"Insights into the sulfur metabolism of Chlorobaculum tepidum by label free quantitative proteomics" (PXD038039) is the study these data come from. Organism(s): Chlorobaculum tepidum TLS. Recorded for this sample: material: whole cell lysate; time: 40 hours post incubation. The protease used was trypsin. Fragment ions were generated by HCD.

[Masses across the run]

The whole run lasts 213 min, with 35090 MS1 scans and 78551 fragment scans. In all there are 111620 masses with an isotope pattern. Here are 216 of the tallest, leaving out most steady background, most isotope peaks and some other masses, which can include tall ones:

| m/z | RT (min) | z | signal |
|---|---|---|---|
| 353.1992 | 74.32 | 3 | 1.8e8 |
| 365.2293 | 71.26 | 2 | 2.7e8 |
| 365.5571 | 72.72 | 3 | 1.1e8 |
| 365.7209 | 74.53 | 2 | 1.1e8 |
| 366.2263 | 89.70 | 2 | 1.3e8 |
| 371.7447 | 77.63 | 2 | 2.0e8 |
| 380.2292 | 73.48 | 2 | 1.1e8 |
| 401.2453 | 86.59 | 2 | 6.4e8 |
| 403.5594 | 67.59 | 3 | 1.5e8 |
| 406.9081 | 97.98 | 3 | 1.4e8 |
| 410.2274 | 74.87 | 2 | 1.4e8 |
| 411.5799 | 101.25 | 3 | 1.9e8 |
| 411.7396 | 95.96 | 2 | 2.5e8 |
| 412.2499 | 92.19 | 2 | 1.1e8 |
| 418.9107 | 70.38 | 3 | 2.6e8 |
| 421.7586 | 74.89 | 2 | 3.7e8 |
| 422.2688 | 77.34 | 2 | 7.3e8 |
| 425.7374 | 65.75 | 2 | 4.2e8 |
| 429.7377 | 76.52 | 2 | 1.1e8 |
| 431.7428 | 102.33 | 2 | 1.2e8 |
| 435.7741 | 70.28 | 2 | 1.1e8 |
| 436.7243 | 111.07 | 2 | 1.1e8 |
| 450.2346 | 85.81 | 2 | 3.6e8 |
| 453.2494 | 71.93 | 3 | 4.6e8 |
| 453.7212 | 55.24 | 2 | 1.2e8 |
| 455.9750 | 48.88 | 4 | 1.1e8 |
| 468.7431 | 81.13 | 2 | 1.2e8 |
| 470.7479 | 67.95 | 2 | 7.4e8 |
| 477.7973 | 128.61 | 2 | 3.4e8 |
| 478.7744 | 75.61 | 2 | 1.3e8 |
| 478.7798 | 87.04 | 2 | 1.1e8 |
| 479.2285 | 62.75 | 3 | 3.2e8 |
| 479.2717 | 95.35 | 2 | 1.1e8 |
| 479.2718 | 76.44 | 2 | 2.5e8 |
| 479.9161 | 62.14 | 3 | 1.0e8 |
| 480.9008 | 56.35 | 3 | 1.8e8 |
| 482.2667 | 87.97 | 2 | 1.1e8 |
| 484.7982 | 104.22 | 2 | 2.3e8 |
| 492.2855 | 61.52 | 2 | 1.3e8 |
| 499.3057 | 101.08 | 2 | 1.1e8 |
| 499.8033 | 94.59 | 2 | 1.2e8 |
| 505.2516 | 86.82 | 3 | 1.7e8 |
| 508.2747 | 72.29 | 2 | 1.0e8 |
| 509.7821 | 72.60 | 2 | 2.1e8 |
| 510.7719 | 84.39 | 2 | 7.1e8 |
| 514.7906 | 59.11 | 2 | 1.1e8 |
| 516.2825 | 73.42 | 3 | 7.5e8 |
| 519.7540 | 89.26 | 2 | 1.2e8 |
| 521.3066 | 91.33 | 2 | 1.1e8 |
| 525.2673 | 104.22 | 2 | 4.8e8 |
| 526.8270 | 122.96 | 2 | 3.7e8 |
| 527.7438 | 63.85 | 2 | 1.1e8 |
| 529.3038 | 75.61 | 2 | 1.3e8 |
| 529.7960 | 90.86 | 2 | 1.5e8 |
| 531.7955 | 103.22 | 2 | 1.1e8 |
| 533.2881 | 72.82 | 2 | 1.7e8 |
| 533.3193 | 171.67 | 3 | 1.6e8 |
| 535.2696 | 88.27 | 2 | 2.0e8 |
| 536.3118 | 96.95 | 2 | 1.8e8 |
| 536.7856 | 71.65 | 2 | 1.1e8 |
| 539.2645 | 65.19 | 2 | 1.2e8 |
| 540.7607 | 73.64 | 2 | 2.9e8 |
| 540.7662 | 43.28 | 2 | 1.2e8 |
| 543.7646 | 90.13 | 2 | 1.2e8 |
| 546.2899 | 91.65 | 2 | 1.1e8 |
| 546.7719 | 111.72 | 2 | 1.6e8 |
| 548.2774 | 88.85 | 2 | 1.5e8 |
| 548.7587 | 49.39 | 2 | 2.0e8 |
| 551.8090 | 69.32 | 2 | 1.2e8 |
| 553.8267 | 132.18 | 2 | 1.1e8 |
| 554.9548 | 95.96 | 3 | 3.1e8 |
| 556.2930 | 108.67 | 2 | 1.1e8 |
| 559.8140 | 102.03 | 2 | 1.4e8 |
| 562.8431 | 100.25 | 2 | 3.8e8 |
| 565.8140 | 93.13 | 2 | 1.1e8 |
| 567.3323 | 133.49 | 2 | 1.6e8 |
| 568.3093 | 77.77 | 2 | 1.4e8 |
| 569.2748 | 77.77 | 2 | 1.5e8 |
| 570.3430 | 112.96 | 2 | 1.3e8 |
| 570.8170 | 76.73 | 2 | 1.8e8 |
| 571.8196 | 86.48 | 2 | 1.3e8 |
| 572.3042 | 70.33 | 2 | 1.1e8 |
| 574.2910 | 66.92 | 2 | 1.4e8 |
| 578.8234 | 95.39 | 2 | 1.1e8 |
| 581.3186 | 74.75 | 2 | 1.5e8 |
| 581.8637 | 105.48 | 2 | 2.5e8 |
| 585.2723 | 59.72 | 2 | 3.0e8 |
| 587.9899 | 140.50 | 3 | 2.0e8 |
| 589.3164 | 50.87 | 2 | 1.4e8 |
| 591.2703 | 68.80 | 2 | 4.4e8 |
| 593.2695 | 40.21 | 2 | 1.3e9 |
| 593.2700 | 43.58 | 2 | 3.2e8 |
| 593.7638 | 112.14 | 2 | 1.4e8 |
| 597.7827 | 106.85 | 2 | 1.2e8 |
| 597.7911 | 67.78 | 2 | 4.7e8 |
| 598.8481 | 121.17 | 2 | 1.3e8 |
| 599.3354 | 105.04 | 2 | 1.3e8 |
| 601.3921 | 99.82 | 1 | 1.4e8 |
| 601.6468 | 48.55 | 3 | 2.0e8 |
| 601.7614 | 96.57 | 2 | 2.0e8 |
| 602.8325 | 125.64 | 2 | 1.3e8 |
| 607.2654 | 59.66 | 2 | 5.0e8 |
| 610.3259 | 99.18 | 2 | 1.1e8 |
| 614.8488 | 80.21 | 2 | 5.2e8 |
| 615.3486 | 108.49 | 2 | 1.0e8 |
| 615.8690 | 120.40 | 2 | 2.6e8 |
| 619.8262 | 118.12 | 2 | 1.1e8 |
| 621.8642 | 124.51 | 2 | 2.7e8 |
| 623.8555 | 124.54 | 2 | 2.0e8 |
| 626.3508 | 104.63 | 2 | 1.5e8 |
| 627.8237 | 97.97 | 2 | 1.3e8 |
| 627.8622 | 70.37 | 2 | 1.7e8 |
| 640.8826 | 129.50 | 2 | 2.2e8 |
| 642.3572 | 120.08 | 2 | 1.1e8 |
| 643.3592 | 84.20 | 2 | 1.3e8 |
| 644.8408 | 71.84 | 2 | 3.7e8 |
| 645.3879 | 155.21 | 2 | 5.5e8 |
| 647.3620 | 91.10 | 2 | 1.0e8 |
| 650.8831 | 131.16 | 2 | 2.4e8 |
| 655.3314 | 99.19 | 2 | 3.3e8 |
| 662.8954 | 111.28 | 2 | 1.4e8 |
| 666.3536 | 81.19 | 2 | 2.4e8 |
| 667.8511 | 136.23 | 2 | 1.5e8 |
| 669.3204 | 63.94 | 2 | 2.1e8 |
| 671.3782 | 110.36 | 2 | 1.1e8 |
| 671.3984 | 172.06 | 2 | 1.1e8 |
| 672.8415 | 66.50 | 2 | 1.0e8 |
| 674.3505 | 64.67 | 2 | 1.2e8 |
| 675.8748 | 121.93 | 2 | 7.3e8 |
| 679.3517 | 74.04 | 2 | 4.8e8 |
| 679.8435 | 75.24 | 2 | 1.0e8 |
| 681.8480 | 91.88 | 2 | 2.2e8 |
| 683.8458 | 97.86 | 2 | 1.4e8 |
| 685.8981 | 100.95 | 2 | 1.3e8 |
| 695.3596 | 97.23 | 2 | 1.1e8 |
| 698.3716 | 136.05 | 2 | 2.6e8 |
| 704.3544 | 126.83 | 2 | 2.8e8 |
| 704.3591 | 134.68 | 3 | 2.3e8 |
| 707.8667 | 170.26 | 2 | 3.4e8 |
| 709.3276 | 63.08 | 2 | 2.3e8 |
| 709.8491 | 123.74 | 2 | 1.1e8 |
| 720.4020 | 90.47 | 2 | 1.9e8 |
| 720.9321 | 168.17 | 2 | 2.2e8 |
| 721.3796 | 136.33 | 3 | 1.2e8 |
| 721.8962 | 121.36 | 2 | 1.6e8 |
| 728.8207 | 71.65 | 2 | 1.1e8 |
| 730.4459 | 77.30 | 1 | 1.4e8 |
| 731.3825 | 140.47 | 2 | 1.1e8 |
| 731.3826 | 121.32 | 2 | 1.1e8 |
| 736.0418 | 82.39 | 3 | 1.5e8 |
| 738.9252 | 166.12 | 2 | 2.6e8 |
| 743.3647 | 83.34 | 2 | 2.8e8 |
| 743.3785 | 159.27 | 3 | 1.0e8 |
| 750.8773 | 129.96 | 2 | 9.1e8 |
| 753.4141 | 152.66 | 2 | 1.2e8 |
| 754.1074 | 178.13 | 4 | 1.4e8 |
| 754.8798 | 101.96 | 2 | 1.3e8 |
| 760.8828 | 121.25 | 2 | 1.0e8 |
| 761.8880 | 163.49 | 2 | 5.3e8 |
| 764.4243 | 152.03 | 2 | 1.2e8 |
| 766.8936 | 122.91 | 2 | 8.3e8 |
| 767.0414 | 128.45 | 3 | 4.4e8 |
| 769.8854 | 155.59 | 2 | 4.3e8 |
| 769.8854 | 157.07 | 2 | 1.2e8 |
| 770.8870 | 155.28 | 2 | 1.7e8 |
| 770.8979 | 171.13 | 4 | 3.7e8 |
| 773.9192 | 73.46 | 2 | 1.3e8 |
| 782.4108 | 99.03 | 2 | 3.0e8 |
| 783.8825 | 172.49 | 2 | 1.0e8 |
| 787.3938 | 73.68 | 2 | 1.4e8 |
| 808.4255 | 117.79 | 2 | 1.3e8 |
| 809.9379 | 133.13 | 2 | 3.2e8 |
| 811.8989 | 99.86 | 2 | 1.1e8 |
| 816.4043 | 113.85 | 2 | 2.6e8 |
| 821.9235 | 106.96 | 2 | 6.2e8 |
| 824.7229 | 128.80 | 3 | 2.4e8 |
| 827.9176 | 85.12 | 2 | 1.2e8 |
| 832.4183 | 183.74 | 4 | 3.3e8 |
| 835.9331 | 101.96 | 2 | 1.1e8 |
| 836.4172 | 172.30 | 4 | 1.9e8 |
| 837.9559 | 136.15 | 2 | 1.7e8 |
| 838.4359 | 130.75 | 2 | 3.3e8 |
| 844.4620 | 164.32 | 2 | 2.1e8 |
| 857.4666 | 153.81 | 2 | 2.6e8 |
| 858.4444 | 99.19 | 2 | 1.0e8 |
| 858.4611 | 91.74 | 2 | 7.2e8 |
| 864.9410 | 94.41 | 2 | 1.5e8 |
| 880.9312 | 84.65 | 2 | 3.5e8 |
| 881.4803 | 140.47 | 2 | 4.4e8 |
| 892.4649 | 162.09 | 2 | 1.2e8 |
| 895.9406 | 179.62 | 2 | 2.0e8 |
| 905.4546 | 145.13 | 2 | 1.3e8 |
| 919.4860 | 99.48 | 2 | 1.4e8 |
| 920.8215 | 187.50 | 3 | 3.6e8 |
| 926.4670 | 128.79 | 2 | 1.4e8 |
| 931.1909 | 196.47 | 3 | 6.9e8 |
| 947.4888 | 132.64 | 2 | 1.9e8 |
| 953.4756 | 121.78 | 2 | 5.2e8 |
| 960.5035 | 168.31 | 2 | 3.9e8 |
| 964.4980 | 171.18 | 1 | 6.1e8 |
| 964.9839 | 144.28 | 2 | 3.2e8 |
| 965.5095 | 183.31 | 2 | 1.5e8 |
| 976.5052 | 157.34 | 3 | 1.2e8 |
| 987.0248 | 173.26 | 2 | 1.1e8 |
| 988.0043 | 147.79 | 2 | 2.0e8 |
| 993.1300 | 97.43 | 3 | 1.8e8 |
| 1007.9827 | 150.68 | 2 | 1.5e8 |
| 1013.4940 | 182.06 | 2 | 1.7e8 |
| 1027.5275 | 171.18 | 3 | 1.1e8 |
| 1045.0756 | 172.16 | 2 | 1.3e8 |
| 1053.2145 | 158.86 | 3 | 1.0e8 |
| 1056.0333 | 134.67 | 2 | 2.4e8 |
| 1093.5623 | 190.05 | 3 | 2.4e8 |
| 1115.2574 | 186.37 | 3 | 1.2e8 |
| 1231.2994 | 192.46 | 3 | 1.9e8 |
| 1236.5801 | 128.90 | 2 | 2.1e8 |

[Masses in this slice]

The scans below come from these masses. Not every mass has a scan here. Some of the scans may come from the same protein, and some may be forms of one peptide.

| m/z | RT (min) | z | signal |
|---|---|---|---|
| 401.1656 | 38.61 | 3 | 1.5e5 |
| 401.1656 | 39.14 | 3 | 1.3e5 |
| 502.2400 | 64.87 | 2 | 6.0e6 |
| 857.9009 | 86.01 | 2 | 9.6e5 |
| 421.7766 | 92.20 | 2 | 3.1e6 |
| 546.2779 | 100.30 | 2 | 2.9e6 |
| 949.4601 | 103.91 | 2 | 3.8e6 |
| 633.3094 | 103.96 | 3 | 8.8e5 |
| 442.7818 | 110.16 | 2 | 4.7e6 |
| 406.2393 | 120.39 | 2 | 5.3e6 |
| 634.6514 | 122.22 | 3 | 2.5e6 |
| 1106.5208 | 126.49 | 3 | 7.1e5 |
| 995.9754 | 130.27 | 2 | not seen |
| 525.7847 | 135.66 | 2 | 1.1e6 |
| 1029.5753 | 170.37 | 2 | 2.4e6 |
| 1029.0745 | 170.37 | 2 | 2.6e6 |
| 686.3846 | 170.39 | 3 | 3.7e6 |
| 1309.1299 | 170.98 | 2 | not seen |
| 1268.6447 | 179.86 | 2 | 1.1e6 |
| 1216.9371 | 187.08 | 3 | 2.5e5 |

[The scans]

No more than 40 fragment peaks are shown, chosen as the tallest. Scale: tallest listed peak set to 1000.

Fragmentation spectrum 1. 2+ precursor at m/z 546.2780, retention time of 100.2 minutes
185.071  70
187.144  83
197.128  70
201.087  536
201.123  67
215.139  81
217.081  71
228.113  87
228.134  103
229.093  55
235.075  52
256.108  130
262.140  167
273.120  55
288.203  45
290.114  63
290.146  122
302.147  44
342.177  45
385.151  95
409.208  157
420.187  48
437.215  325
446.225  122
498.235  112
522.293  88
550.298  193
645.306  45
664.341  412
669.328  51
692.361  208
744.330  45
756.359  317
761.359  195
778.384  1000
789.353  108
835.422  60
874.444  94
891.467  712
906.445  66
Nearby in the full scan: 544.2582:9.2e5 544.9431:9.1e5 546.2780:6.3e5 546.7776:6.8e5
Best match: AEINNLFDR [firm, 99%]
Protein: TonB-dependent receptor-related protein (CT0935, Q8KDV9)
Explained peaks:
778.384,y6
891.467,y7
201.087,b2
664.341,y5
437.215,y3
761.359,y6-NH3
550.298,y4
290.146,y2
228.134,int IN
874.444,y7-NH3
229.093,int NN
273.120,y2-NH3
420.187,y3-NH3
342.177,int INN
Probably mixed in: DGYSM[+15.9949]IFDK [z=2] - y2 262.140, y3 409.208, y4 522.293, y5 669.328, y6 756.359

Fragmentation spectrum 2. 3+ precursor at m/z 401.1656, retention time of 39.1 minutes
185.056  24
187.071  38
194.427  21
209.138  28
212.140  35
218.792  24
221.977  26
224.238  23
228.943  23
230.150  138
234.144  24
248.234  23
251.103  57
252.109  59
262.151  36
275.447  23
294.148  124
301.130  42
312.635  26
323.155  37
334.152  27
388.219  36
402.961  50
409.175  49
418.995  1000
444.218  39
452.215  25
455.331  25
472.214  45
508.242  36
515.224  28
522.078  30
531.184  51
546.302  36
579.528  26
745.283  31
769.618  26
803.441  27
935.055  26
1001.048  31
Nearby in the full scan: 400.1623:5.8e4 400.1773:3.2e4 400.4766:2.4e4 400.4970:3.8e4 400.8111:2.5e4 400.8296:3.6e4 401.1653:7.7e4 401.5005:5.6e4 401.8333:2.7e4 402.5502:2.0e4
Best match: YDDYHVDM[+15.9949]K [good, 90%]
Protein: TonB-dependent receptor-related protein (CT0935, Q8KDV9)
Explained peaks:
230.150,y2-CH4SO
294.148,y2
251.103,a2
409.175,y3
323.155,y5²⁺
508.242,y4

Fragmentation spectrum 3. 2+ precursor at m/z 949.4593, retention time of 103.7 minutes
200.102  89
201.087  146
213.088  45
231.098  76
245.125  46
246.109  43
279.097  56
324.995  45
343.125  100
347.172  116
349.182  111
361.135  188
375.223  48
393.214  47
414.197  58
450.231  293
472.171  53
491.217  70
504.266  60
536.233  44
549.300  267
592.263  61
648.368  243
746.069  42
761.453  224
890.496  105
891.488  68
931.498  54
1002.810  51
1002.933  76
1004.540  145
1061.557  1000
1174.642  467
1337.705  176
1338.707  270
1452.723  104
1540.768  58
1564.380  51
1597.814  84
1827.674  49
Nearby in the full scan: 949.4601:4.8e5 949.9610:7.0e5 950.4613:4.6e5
Best match: AETGSDYLGNEIVVTSSR [firm, 99%]
Protein: TonB-dependent receptor-related protein (CT0935, Q8KDV9)
Explained peaks:
1061.557,y10
1174.642,y11
450.231,y4
1338.707,y12 isotope
549.300,y5
648.368,y6
761.453,y7
361.135,int TGSD
1337.705,y12
201.087,b2
1004.540,y9
349.182,y3
890.496,y8
1452.723,y13
231.098,int ET
414.197,int LGNE
279.097,int DY
245.125,y2-NH3
213.088,int ET-H2O
246.109,int TGS

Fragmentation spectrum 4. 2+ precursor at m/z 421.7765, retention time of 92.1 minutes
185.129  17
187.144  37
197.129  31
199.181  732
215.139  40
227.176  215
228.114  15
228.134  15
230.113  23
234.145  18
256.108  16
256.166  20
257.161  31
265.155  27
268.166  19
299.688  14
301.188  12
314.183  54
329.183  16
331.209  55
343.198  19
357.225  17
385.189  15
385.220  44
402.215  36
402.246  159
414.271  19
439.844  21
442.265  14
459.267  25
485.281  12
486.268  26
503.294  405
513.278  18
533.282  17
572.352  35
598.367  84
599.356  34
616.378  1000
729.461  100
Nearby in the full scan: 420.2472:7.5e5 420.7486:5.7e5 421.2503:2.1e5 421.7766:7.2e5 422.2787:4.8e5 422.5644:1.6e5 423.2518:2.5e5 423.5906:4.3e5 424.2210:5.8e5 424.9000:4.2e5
Best match: LILTAGVR [firm, 99%]
Protein: TonB-dependent receptor-related protein (CT0935, Q8KDV9)
Explained peaks:
616.378,y6
199.181,a2
503.294,y5
227.176,b2
402.246,y4
729.461,y7
598.367,y6-H2O
331.209,y3
314.183,y3-NH3
385.220,y4-NH3
215.139,int LT
187.144,int LT-CO
599.356,y6-NH3
257.161,y2-NH3
197.129,int LT-H2O
486.268,y5-NH3
230.113,int TAG
343.198,int LTAG
329.183,int TAGV
228.134,int AGV
299.688,y6-H2O²⁺
485.281,y5-H2O

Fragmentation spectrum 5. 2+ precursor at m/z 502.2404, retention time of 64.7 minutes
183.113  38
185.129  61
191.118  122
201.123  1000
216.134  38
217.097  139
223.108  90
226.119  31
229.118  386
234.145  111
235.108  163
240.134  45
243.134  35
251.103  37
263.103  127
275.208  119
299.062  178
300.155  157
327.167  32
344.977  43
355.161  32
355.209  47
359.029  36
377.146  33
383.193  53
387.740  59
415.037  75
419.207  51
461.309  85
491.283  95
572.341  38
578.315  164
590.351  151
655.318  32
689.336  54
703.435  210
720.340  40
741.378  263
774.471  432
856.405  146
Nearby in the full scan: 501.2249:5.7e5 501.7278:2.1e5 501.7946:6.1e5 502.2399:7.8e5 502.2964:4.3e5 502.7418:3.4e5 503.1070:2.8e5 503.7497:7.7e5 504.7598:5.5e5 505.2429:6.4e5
Best match: FDYSGSISK [firm, 99%]
Protein: TonB-dependent receptor-related protein (CT0935, Q8KDV9)
Explained peaks:
741.378,y7
578.315,y6
235.108,a2
856.405,y8
263.103,b2
234.145,y2
491.283,y5
216.134,y2-H2O
Probably mixed in: DLALESVKK [z=2] - b2 229.118, y2 275.208, b3 300.155, y4 461.309, y5 590.351, y6 703.435, y7 774.471

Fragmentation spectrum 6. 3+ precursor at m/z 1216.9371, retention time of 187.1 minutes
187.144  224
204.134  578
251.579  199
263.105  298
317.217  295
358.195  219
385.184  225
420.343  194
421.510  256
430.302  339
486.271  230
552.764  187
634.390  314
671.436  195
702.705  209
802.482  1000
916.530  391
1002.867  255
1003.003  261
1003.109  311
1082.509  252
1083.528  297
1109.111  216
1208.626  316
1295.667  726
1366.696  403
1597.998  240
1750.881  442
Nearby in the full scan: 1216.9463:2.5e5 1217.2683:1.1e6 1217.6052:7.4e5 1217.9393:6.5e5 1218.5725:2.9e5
Best match: LTAGFDWLKYELDSTSAPTWASYENPAGFLLGK [good, 90%]
Protein: TonB-dependent receptor-related protein (CT0935, Q8KDV9)
Explained peaks:
802.482,y8
1295.667,y12
204.134,y2
1750.881,y16
1366.696,y13
916.530,y9
430.302,y4
1208.626,y11
634.390,y6
317.217,y3
486.271,int PAGFL
385.184,int PTW
187.144,a2

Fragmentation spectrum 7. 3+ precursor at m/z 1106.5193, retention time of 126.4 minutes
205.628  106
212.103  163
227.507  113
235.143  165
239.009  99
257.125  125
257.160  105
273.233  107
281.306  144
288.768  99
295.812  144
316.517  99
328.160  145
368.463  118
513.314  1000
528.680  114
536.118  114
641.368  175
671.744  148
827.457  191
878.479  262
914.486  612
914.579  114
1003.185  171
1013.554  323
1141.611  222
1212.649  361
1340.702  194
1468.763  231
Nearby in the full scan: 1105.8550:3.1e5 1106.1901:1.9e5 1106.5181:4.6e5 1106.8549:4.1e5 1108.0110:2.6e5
Best match: YVDPNWGESTNNVDQQGAQAQVSWQPGALR via the M+2 peak [fair, 80%]
Protein: TonB-dependent receptor-related protein (CT0935, Q8KDV9), if the peptide is right
Explained peaks:
513.314,y5
914.486,y8
1212.649,y11
1013.554,y9
1468.763,y14
1141.611,y10
1340.702,y12
827.457,y7
641.368,y6
235.143,a2
212.103,int PN
328.160,int NNV
257.125,int QQ
257.160,y5²⁺

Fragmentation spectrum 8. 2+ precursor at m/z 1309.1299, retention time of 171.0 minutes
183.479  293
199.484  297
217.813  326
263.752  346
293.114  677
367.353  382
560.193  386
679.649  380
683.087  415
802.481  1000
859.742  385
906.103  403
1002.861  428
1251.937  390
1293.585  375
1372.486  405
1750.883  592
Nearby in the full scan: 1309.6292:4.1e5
Best match: YELDSTSAPTWASYENPAGFLLGK [tentative, 60%]
Protein: TonB-dependent receptor-related protein (CT0935, Q8KDV9), if the peptide is right
Explained peaks:
802.481,y8
293.114,b2
1750.883,y16

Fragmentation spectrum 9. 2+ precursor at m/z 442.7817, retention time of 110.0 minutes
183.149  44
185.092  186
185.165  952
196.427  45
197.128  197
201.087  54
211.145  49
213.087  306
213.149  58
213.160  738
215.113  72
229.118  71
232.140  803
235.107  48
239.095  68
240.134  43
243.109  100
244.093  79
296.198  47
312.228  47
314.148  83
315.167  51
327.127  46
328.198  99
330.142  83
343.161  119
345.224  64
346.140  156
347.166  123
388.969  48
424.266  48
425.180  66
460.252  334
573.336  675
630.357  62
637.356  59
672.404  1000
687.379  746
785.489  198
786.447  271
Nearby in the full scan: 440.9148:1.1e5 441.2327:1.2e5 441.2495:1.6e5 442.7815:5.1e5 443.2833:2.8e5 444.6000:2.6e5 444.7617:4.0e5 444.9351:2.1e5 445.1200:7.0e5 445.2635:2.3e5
Best match: VLVLLDGR [firm, 99%]
Protein: TonB-dependent receptor-related protein (CT0935, Q8KDV9)
Explained peaks:
672.404,y6
185.165,a2
232.140,y2
213.160,b2
573.336,y5
460.252,y4
785.489,y7
347.166,y3
330.142,y3-NH3
215.113,y2-NH3
229.118,int LD
312.228,b3

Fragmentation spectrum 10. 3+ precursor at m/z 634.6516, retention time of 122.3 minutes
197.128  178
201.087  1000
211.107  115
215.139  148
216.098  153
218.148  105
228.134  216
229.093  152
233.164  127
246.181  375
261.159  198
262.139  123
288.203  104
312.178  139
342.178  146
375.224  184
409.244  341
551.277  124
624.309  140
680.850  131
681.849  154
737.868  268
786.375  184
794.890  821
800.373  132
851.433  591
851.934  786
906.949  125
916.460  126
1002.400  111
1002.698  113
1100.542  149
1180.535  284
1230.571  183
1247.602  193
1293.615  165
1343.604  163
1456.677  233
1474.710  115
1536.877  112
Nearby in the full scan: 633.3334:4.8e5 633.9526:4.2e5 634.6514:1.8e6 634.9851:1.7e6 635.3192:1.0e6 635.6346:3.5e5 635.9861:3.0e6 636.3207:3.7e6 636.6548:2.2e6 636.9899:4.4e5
Relative to scan 1, this peptide measures about 810.39 Da heavier. Recurring here: scan 1's b2. Moved by the same mass: that scan's y2 to 1100.542 (y8 here), y3 to 1247.602 (y9 here).
Best match: AEINNLFDREYQYVK [firm, 99%]
Protein: TonB-dependent receptor-related protein (CT0935, Q8KDV9)
Explained peaks:
201.087,b2
794.890,y12²⁺
851.934,y13²⁺ isotope
851.433,y13²⁺
246.181,y2
409.244,y3
737.868,y11²⁺
228.134,int IN
261.159,int LF
1247.602,y9
786.375,y12-NH3²⁺
1230.571,y9-NH3
229.093,int NN
1100.542,y8
342.178,y5-NH3²⁺
624.309,y9²⁺
680.850,y10²⁺
233.164,int LF-CO
906.949,y14-H2O²⁺

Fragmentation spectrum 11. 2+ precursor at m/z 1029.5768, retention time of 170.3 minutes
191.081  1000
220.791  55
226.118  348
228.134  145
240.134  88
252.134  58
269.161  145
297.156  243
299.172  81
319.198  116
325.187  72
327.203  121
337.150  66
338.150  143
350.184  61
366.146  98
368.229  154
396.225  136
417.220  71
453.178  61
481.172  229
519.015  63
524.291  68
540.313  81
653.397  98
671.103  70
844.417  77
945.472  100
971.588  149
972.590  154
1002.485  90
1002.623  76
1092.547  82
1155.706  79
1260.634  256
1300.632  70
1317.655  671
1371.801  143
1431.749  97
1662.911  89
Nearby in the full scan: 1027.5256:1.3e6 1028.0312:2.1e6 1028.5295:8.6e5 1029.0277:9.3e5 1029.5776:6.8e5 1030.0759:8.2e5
Best match: GPAAVQYGSAAIGGVINVITAK via the M+1 peak [good, 90%]
Protein: TonB-dependent receptor-related protein (CT0935, Q8KDV9)
Explained peaks:
226.118,b3
297.156,b4
972.590,y10 isotope
368.229,a5
971.588,y10
269.161,a4
396.225,b5
319.198,y3
1155.706,y12

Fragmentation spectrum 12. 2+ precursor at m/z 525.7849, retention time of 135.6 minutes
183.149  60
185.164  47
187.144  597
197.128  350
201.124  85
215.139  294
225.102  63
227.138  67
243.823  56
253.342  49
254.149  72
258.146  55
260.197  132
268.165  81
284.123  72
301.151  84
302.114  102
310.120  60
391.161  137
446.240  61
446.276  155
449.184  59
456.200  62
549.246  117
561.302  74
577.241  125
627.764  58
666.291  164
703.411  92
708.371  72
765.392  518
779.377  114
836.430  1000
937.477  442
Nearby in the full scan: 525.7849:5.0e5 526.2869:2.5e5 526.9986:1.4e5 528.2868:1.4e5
Best match: LTAGFDWLK [firm, 99%]
Protein: TonB-dependent receptor-related protein (CT0935, Q8KDV9)
Explained peaks:
836.430,y7
187.144,a2
765.392,y6
937.477,y8
197.128,b2-H2O
215.139,b2
446.276,y3
391.161,int AGFD
260.197,y2
302.114,int DW
268.165,b3-H2O
561.302,y4
708.371,y5
449.184,int FDW

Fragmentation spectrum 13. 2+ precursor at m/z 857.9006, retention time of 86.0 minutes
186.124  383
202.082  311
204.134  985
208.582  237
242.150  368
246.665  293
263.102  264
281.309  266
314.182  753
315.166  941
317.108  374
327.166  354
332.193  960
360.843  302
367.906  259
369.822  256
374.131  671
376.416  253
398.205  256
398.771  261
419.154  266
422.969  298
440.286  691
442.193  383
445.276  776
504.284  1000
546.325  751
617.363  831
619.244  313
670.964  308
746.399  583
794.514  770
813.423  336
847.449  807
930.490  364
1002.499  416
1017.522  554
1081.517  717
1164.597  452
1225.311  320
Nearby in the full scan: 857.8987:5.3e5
Best match: IGSNDFSM[+15.9949]TEATIQGK [firm, 99%]
Protein: TonB-dependent receptor-related protein (CT0935, Q8KDV9)
Explained peaks:
204.134,y2
332.193,y3
315.166,y3-NH3
617.363,y6
847.449,y8
445.276,y4
314.182,y3-H2O
546.325,y5
1081.517,y10
374.131,int GSND
746.399,y7
1017.522,y10-CH4SO
186.124,y2-H2O
317.108,int SND
930.490,y9-CH4SO

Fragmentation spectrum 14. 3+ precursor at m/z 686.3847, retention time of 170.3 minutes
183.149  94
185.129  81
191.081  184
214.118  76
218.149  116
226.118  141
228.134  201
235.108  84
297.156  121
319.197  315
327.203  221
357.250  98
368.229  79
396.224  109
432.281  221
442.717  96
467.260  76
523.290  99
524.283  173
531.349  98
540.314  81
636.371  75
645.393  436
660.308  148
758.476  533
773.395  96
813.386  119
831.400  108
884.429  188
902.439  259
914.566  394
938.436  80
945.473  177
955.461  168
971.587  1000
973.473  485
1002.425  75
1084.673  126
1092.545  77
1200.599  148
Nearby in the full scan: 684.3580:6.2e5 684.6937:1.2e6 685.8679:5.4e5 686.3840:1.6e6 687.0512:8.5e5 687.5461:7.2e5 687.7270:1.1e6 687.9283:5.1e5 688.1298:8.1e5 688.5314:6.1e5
Best match: GPAAVQYGSAAIGGVINVITAK [firm, 99%]
Protein: TonB-dependent receptor-related protein (CT0935, Q8KDV9)
Explained peaks:
971.587,y10
758.476,y7
973.473,b11
645.393,y6
914.566,y9
319.197,y3
902.439,b10
432.281,y4
327.203,int VIN
228.134,int VQ
884.429,b10-H2O
945.473,a11
524.283,b6
955.461,b11-H2O
1200.599,b14
226.118,b3
1084.673,y11
297.156,b4
813.386,b9-H2O
218.149,y2
396.224,b5
831.400,b9
531.349,y5
185.129,int AI
368.229,a5
214.118,int NV
467.260,int PAAVQ

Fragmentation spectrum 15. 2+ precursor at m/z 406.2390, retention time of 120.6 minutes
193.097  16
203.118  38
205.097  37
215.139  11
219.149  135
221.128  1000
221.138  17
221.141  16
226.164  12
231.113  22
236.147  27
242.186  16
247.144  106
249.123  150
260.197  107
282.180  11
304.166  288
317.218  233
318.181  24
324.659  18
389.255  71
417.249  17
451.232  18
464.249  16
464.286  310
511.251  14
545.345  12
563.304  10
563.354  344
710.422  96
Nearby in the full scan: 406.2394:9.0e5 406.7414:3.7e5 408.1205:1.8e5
Best match: TFVFGLK [firm, 99%]
Protein: TonB-dependent receptor-related protein (CT0935, Q8KDV9)
Explained peaks:
221.128,a2
563.354,y5
464.286,y4
304.166,int VFG
317.218,y3
249.123,b2
219.149,int FV-CO
260.197,y2
247.144,int FV
710.422,y6
205.097,int FG
318.181,int FGL
231.113,b2-H2O
451.232,int FVFG
417.249,int VFGL
242.186,y2-H2O
282.180,y5²⁺

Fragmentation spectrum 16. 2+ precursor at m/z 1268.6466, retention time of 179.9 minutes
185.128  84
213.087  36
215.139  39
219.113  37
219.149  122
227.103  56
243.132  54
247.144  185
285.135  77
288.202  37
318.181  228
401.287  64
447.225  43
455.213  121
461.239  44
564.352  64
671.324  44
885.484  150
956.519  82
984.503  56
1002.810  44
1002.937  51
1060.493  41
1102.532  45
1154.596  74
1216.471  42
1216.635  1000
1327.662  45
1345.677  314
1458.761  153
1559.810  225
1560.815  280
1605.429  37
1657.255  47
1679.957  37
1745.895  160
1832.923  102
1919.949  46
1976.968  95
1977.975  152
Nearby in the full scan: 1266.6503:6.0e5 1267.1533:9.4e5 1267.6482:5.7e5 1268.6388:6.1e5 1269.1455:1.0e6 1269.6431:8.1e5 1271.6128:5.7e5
Best match: VFALEGSSWTLEPYAGYTYLLR [firm, 98%]
Protein: TonB-dependent receptor-related protein (CT0935, Q8KDV9)
Explained peaks:
1216.635,y10
1345.677,y11
1560.815,y13 isotope
318.181,b3
1559.810,y13
247.144,b2
1745.895,y14
1458.761,y12
1977.975,y17 isotope
885.484,y7
219.149,a2
1832.923,y15
1976.968,y17
185.128,int AL
956.519,y8
564.352,y4
401.287,y3
227.103,int EP
243.132,int LE
1919.949,y16
1327.662,y11-H2O
461.239,int FALE
215.139,int TL
219.113,int FA
288.202,y2

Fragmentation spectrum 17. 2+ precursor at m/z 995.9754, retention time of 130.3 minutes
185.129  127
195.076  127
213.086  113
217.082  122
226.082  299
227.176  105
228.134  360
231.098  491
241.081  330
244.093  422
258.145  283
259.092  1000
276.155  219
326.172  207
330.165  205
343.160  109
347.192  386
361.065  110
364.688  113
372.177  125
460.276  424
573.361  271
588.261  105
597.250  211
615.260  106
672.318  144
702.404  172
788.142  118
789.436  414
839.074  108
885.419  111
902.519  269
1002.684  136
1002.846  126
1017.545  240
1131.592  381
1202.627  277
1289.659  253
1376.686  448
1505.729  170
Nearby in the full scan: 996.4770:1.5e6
Best match: EEINESSANDLSELLAEK [firm, 99%]
Protein: TonB-dependent receptor-related protein (CT0935, Q8KDV9)
Explained peaks:
259.092,b2
231.098,a2
1376.686,y13
460.276,y4
244.093,int NE
789.436,y7
347.192,y3
1131.592,y10
228.134,int IN
241.081,b2-H2O
226.082,int NE-H2O
258.145,y2-H2O
1202.627,y11
573.361,y5
902.519,y8
1289.659,y12
1017.545,y9
276.155,y2
597.250,b5-H2O
330.165,y3-NH3
702.404,y6
1505.729,y14
185.129,int LA
372.177,b3
217.082,int ES
343.160,int NDL
615.260,b5
227.176,int LL

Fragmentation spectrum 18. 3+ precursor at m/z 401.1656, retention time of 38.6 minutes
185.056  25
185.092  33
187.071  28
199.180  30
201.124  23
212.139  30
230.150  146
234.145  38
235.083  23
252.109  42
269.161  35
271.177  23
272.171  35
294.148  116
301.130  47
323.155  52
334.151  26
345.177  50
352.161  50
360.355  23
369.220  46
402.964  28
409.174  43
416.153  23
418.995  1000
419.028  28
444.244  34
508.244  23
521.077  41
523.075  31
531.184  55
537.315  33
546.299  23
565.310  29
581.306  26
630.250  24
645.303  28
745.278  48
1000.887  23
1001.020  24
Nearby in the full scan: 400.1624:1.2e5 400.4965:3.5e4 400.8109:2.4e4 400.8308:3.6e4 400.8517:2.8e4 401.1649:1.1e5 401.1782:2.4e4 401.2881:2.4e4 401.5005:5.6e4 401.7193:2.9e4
Same precursor as scan 2. Recurring here: scan 2's y2, y3, y4 and y5²⁺.
Best match: YDDYHVDM[+15.9949]K [good, 90%]
Protein: TonB-dependent receptor-related protein (CT0935, Q8KDV9)
Explained peaks:
230.150,y2-CH4SO
294.148,y2
323.155,y5²⁺
345.177,y3-CH4SO
409.174,y3
444.244,y4-CH4SO
645.303,y5
581.306,y5-CH4SO
508.244,y4

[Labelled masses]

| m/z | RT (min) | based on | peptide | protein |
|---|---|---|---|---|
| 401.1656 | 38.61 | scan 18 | YDDYHVDM[+15.9949]K | TonB-dependent receptor-related protein (Q8KDV9) |
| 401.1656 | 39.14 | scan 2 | YDDYHVDM[+15.9949]K | TonB-dependent receptor-related protein (Q8KDV9) |
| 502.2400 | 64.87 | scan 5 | FDYSGSISK | TonB-dependent receptor-related protein (Q8KDV9) |
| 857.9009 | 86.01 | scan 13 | IGSNDFSM[+15.9949]TEATIQGK | TonB-dependent receptor-related protein (Q8KDV9) |
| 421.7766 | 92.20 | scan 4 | LILTAGVR | TonB-dependent receptor-related protein (Q8KDV9) |
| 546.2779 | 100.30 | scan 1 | AEINNLFDR | TonB-dependent receptor-related protein (Q8KDV9) |
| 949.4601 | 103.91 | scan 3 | AETGSDYLGNEIVVTSSR | TonB-dependent receptor-related protein (Q8KDV9) |
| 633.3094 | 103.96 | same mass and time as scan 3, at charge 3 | AETGSDYLGNEIVVTSSR | TonB-dependent receptor-related protein (Q8KDV9) |
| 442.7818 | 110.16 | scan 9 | VLVLLDGR | TonB-dependent receptor-related protein (Q8KDV9) |
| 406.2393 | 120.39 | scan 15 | TFVFGLK | TonB-dependent receptor-related protein (Q8KDV9) |
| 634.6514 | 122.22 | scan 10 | AEINNLFDREYQYVK | TonB-dependent receptor-related protein (Q8KDV9) |
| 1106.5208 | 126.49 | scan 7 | YVDPNWGESTNNVDQQGAQAQVSWQPGALR via the M+2 peak (uncertain) | TonB-dependent receptor-related protein (Q8KDV9), if the peptide is right |
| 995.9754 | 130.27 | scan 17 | EEINESSANDLSELLAEK | TonB-dependent receptor-related protein (Q8KDV9) |
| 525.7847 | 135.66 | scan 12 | LTAGFDWLK | TonB-dependent receptor-related protein (Q8KDV9) |
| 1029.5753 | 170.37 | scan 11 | GPAAVQYGSAAIGGVINVITAK via the M+1 peak | TonB-dependent receptor-related protein (Q8KDV9) |
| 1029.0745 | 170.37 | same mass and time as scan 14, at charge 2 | GPAAVQYGSAAIGGVINVITAK | TonB-dependent receptor-related protein (Q8KDV9) |
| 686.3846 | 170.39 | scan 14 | GPAAVQYGSAAIGGVINVITAK | TonB-dependent receptor-related protein (Q8KDV9) |
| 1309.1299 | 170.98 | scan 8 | YELDSTSAPTWASYENPAGFLLGK (uncertain) | TonB-dependent receptor-related protein (Q8KDV9), if the peptide is right |
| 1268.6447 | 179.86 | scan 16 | VFALEGSSWTLEPYAGYTYLLR | TonB-dependent receptor-related protein (Q8KDV9) |
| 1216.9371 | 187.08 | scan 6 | LTAGFDWLKYELDSTSAPTWASYENPAGFLLGK | TonB-dependent receptor-related protein (Q8KDV9) |

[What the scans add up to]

- Scans 1, 2, 3, 4, 5, 6, 9, 10, 11, 12, 13, 14, 15, 16, 17 and 18: 14 peptides of TonB-dependent receptor-related protein (CT0935, Q8KDV9). These scans cover residues 48-65, 83-100, 133-140, 163-184, 197-212, 216-224, 355-387, 395-411, 536-557, 644-658 and 666-672 of its 675 residues. Scans 7 and 8 may belong here too.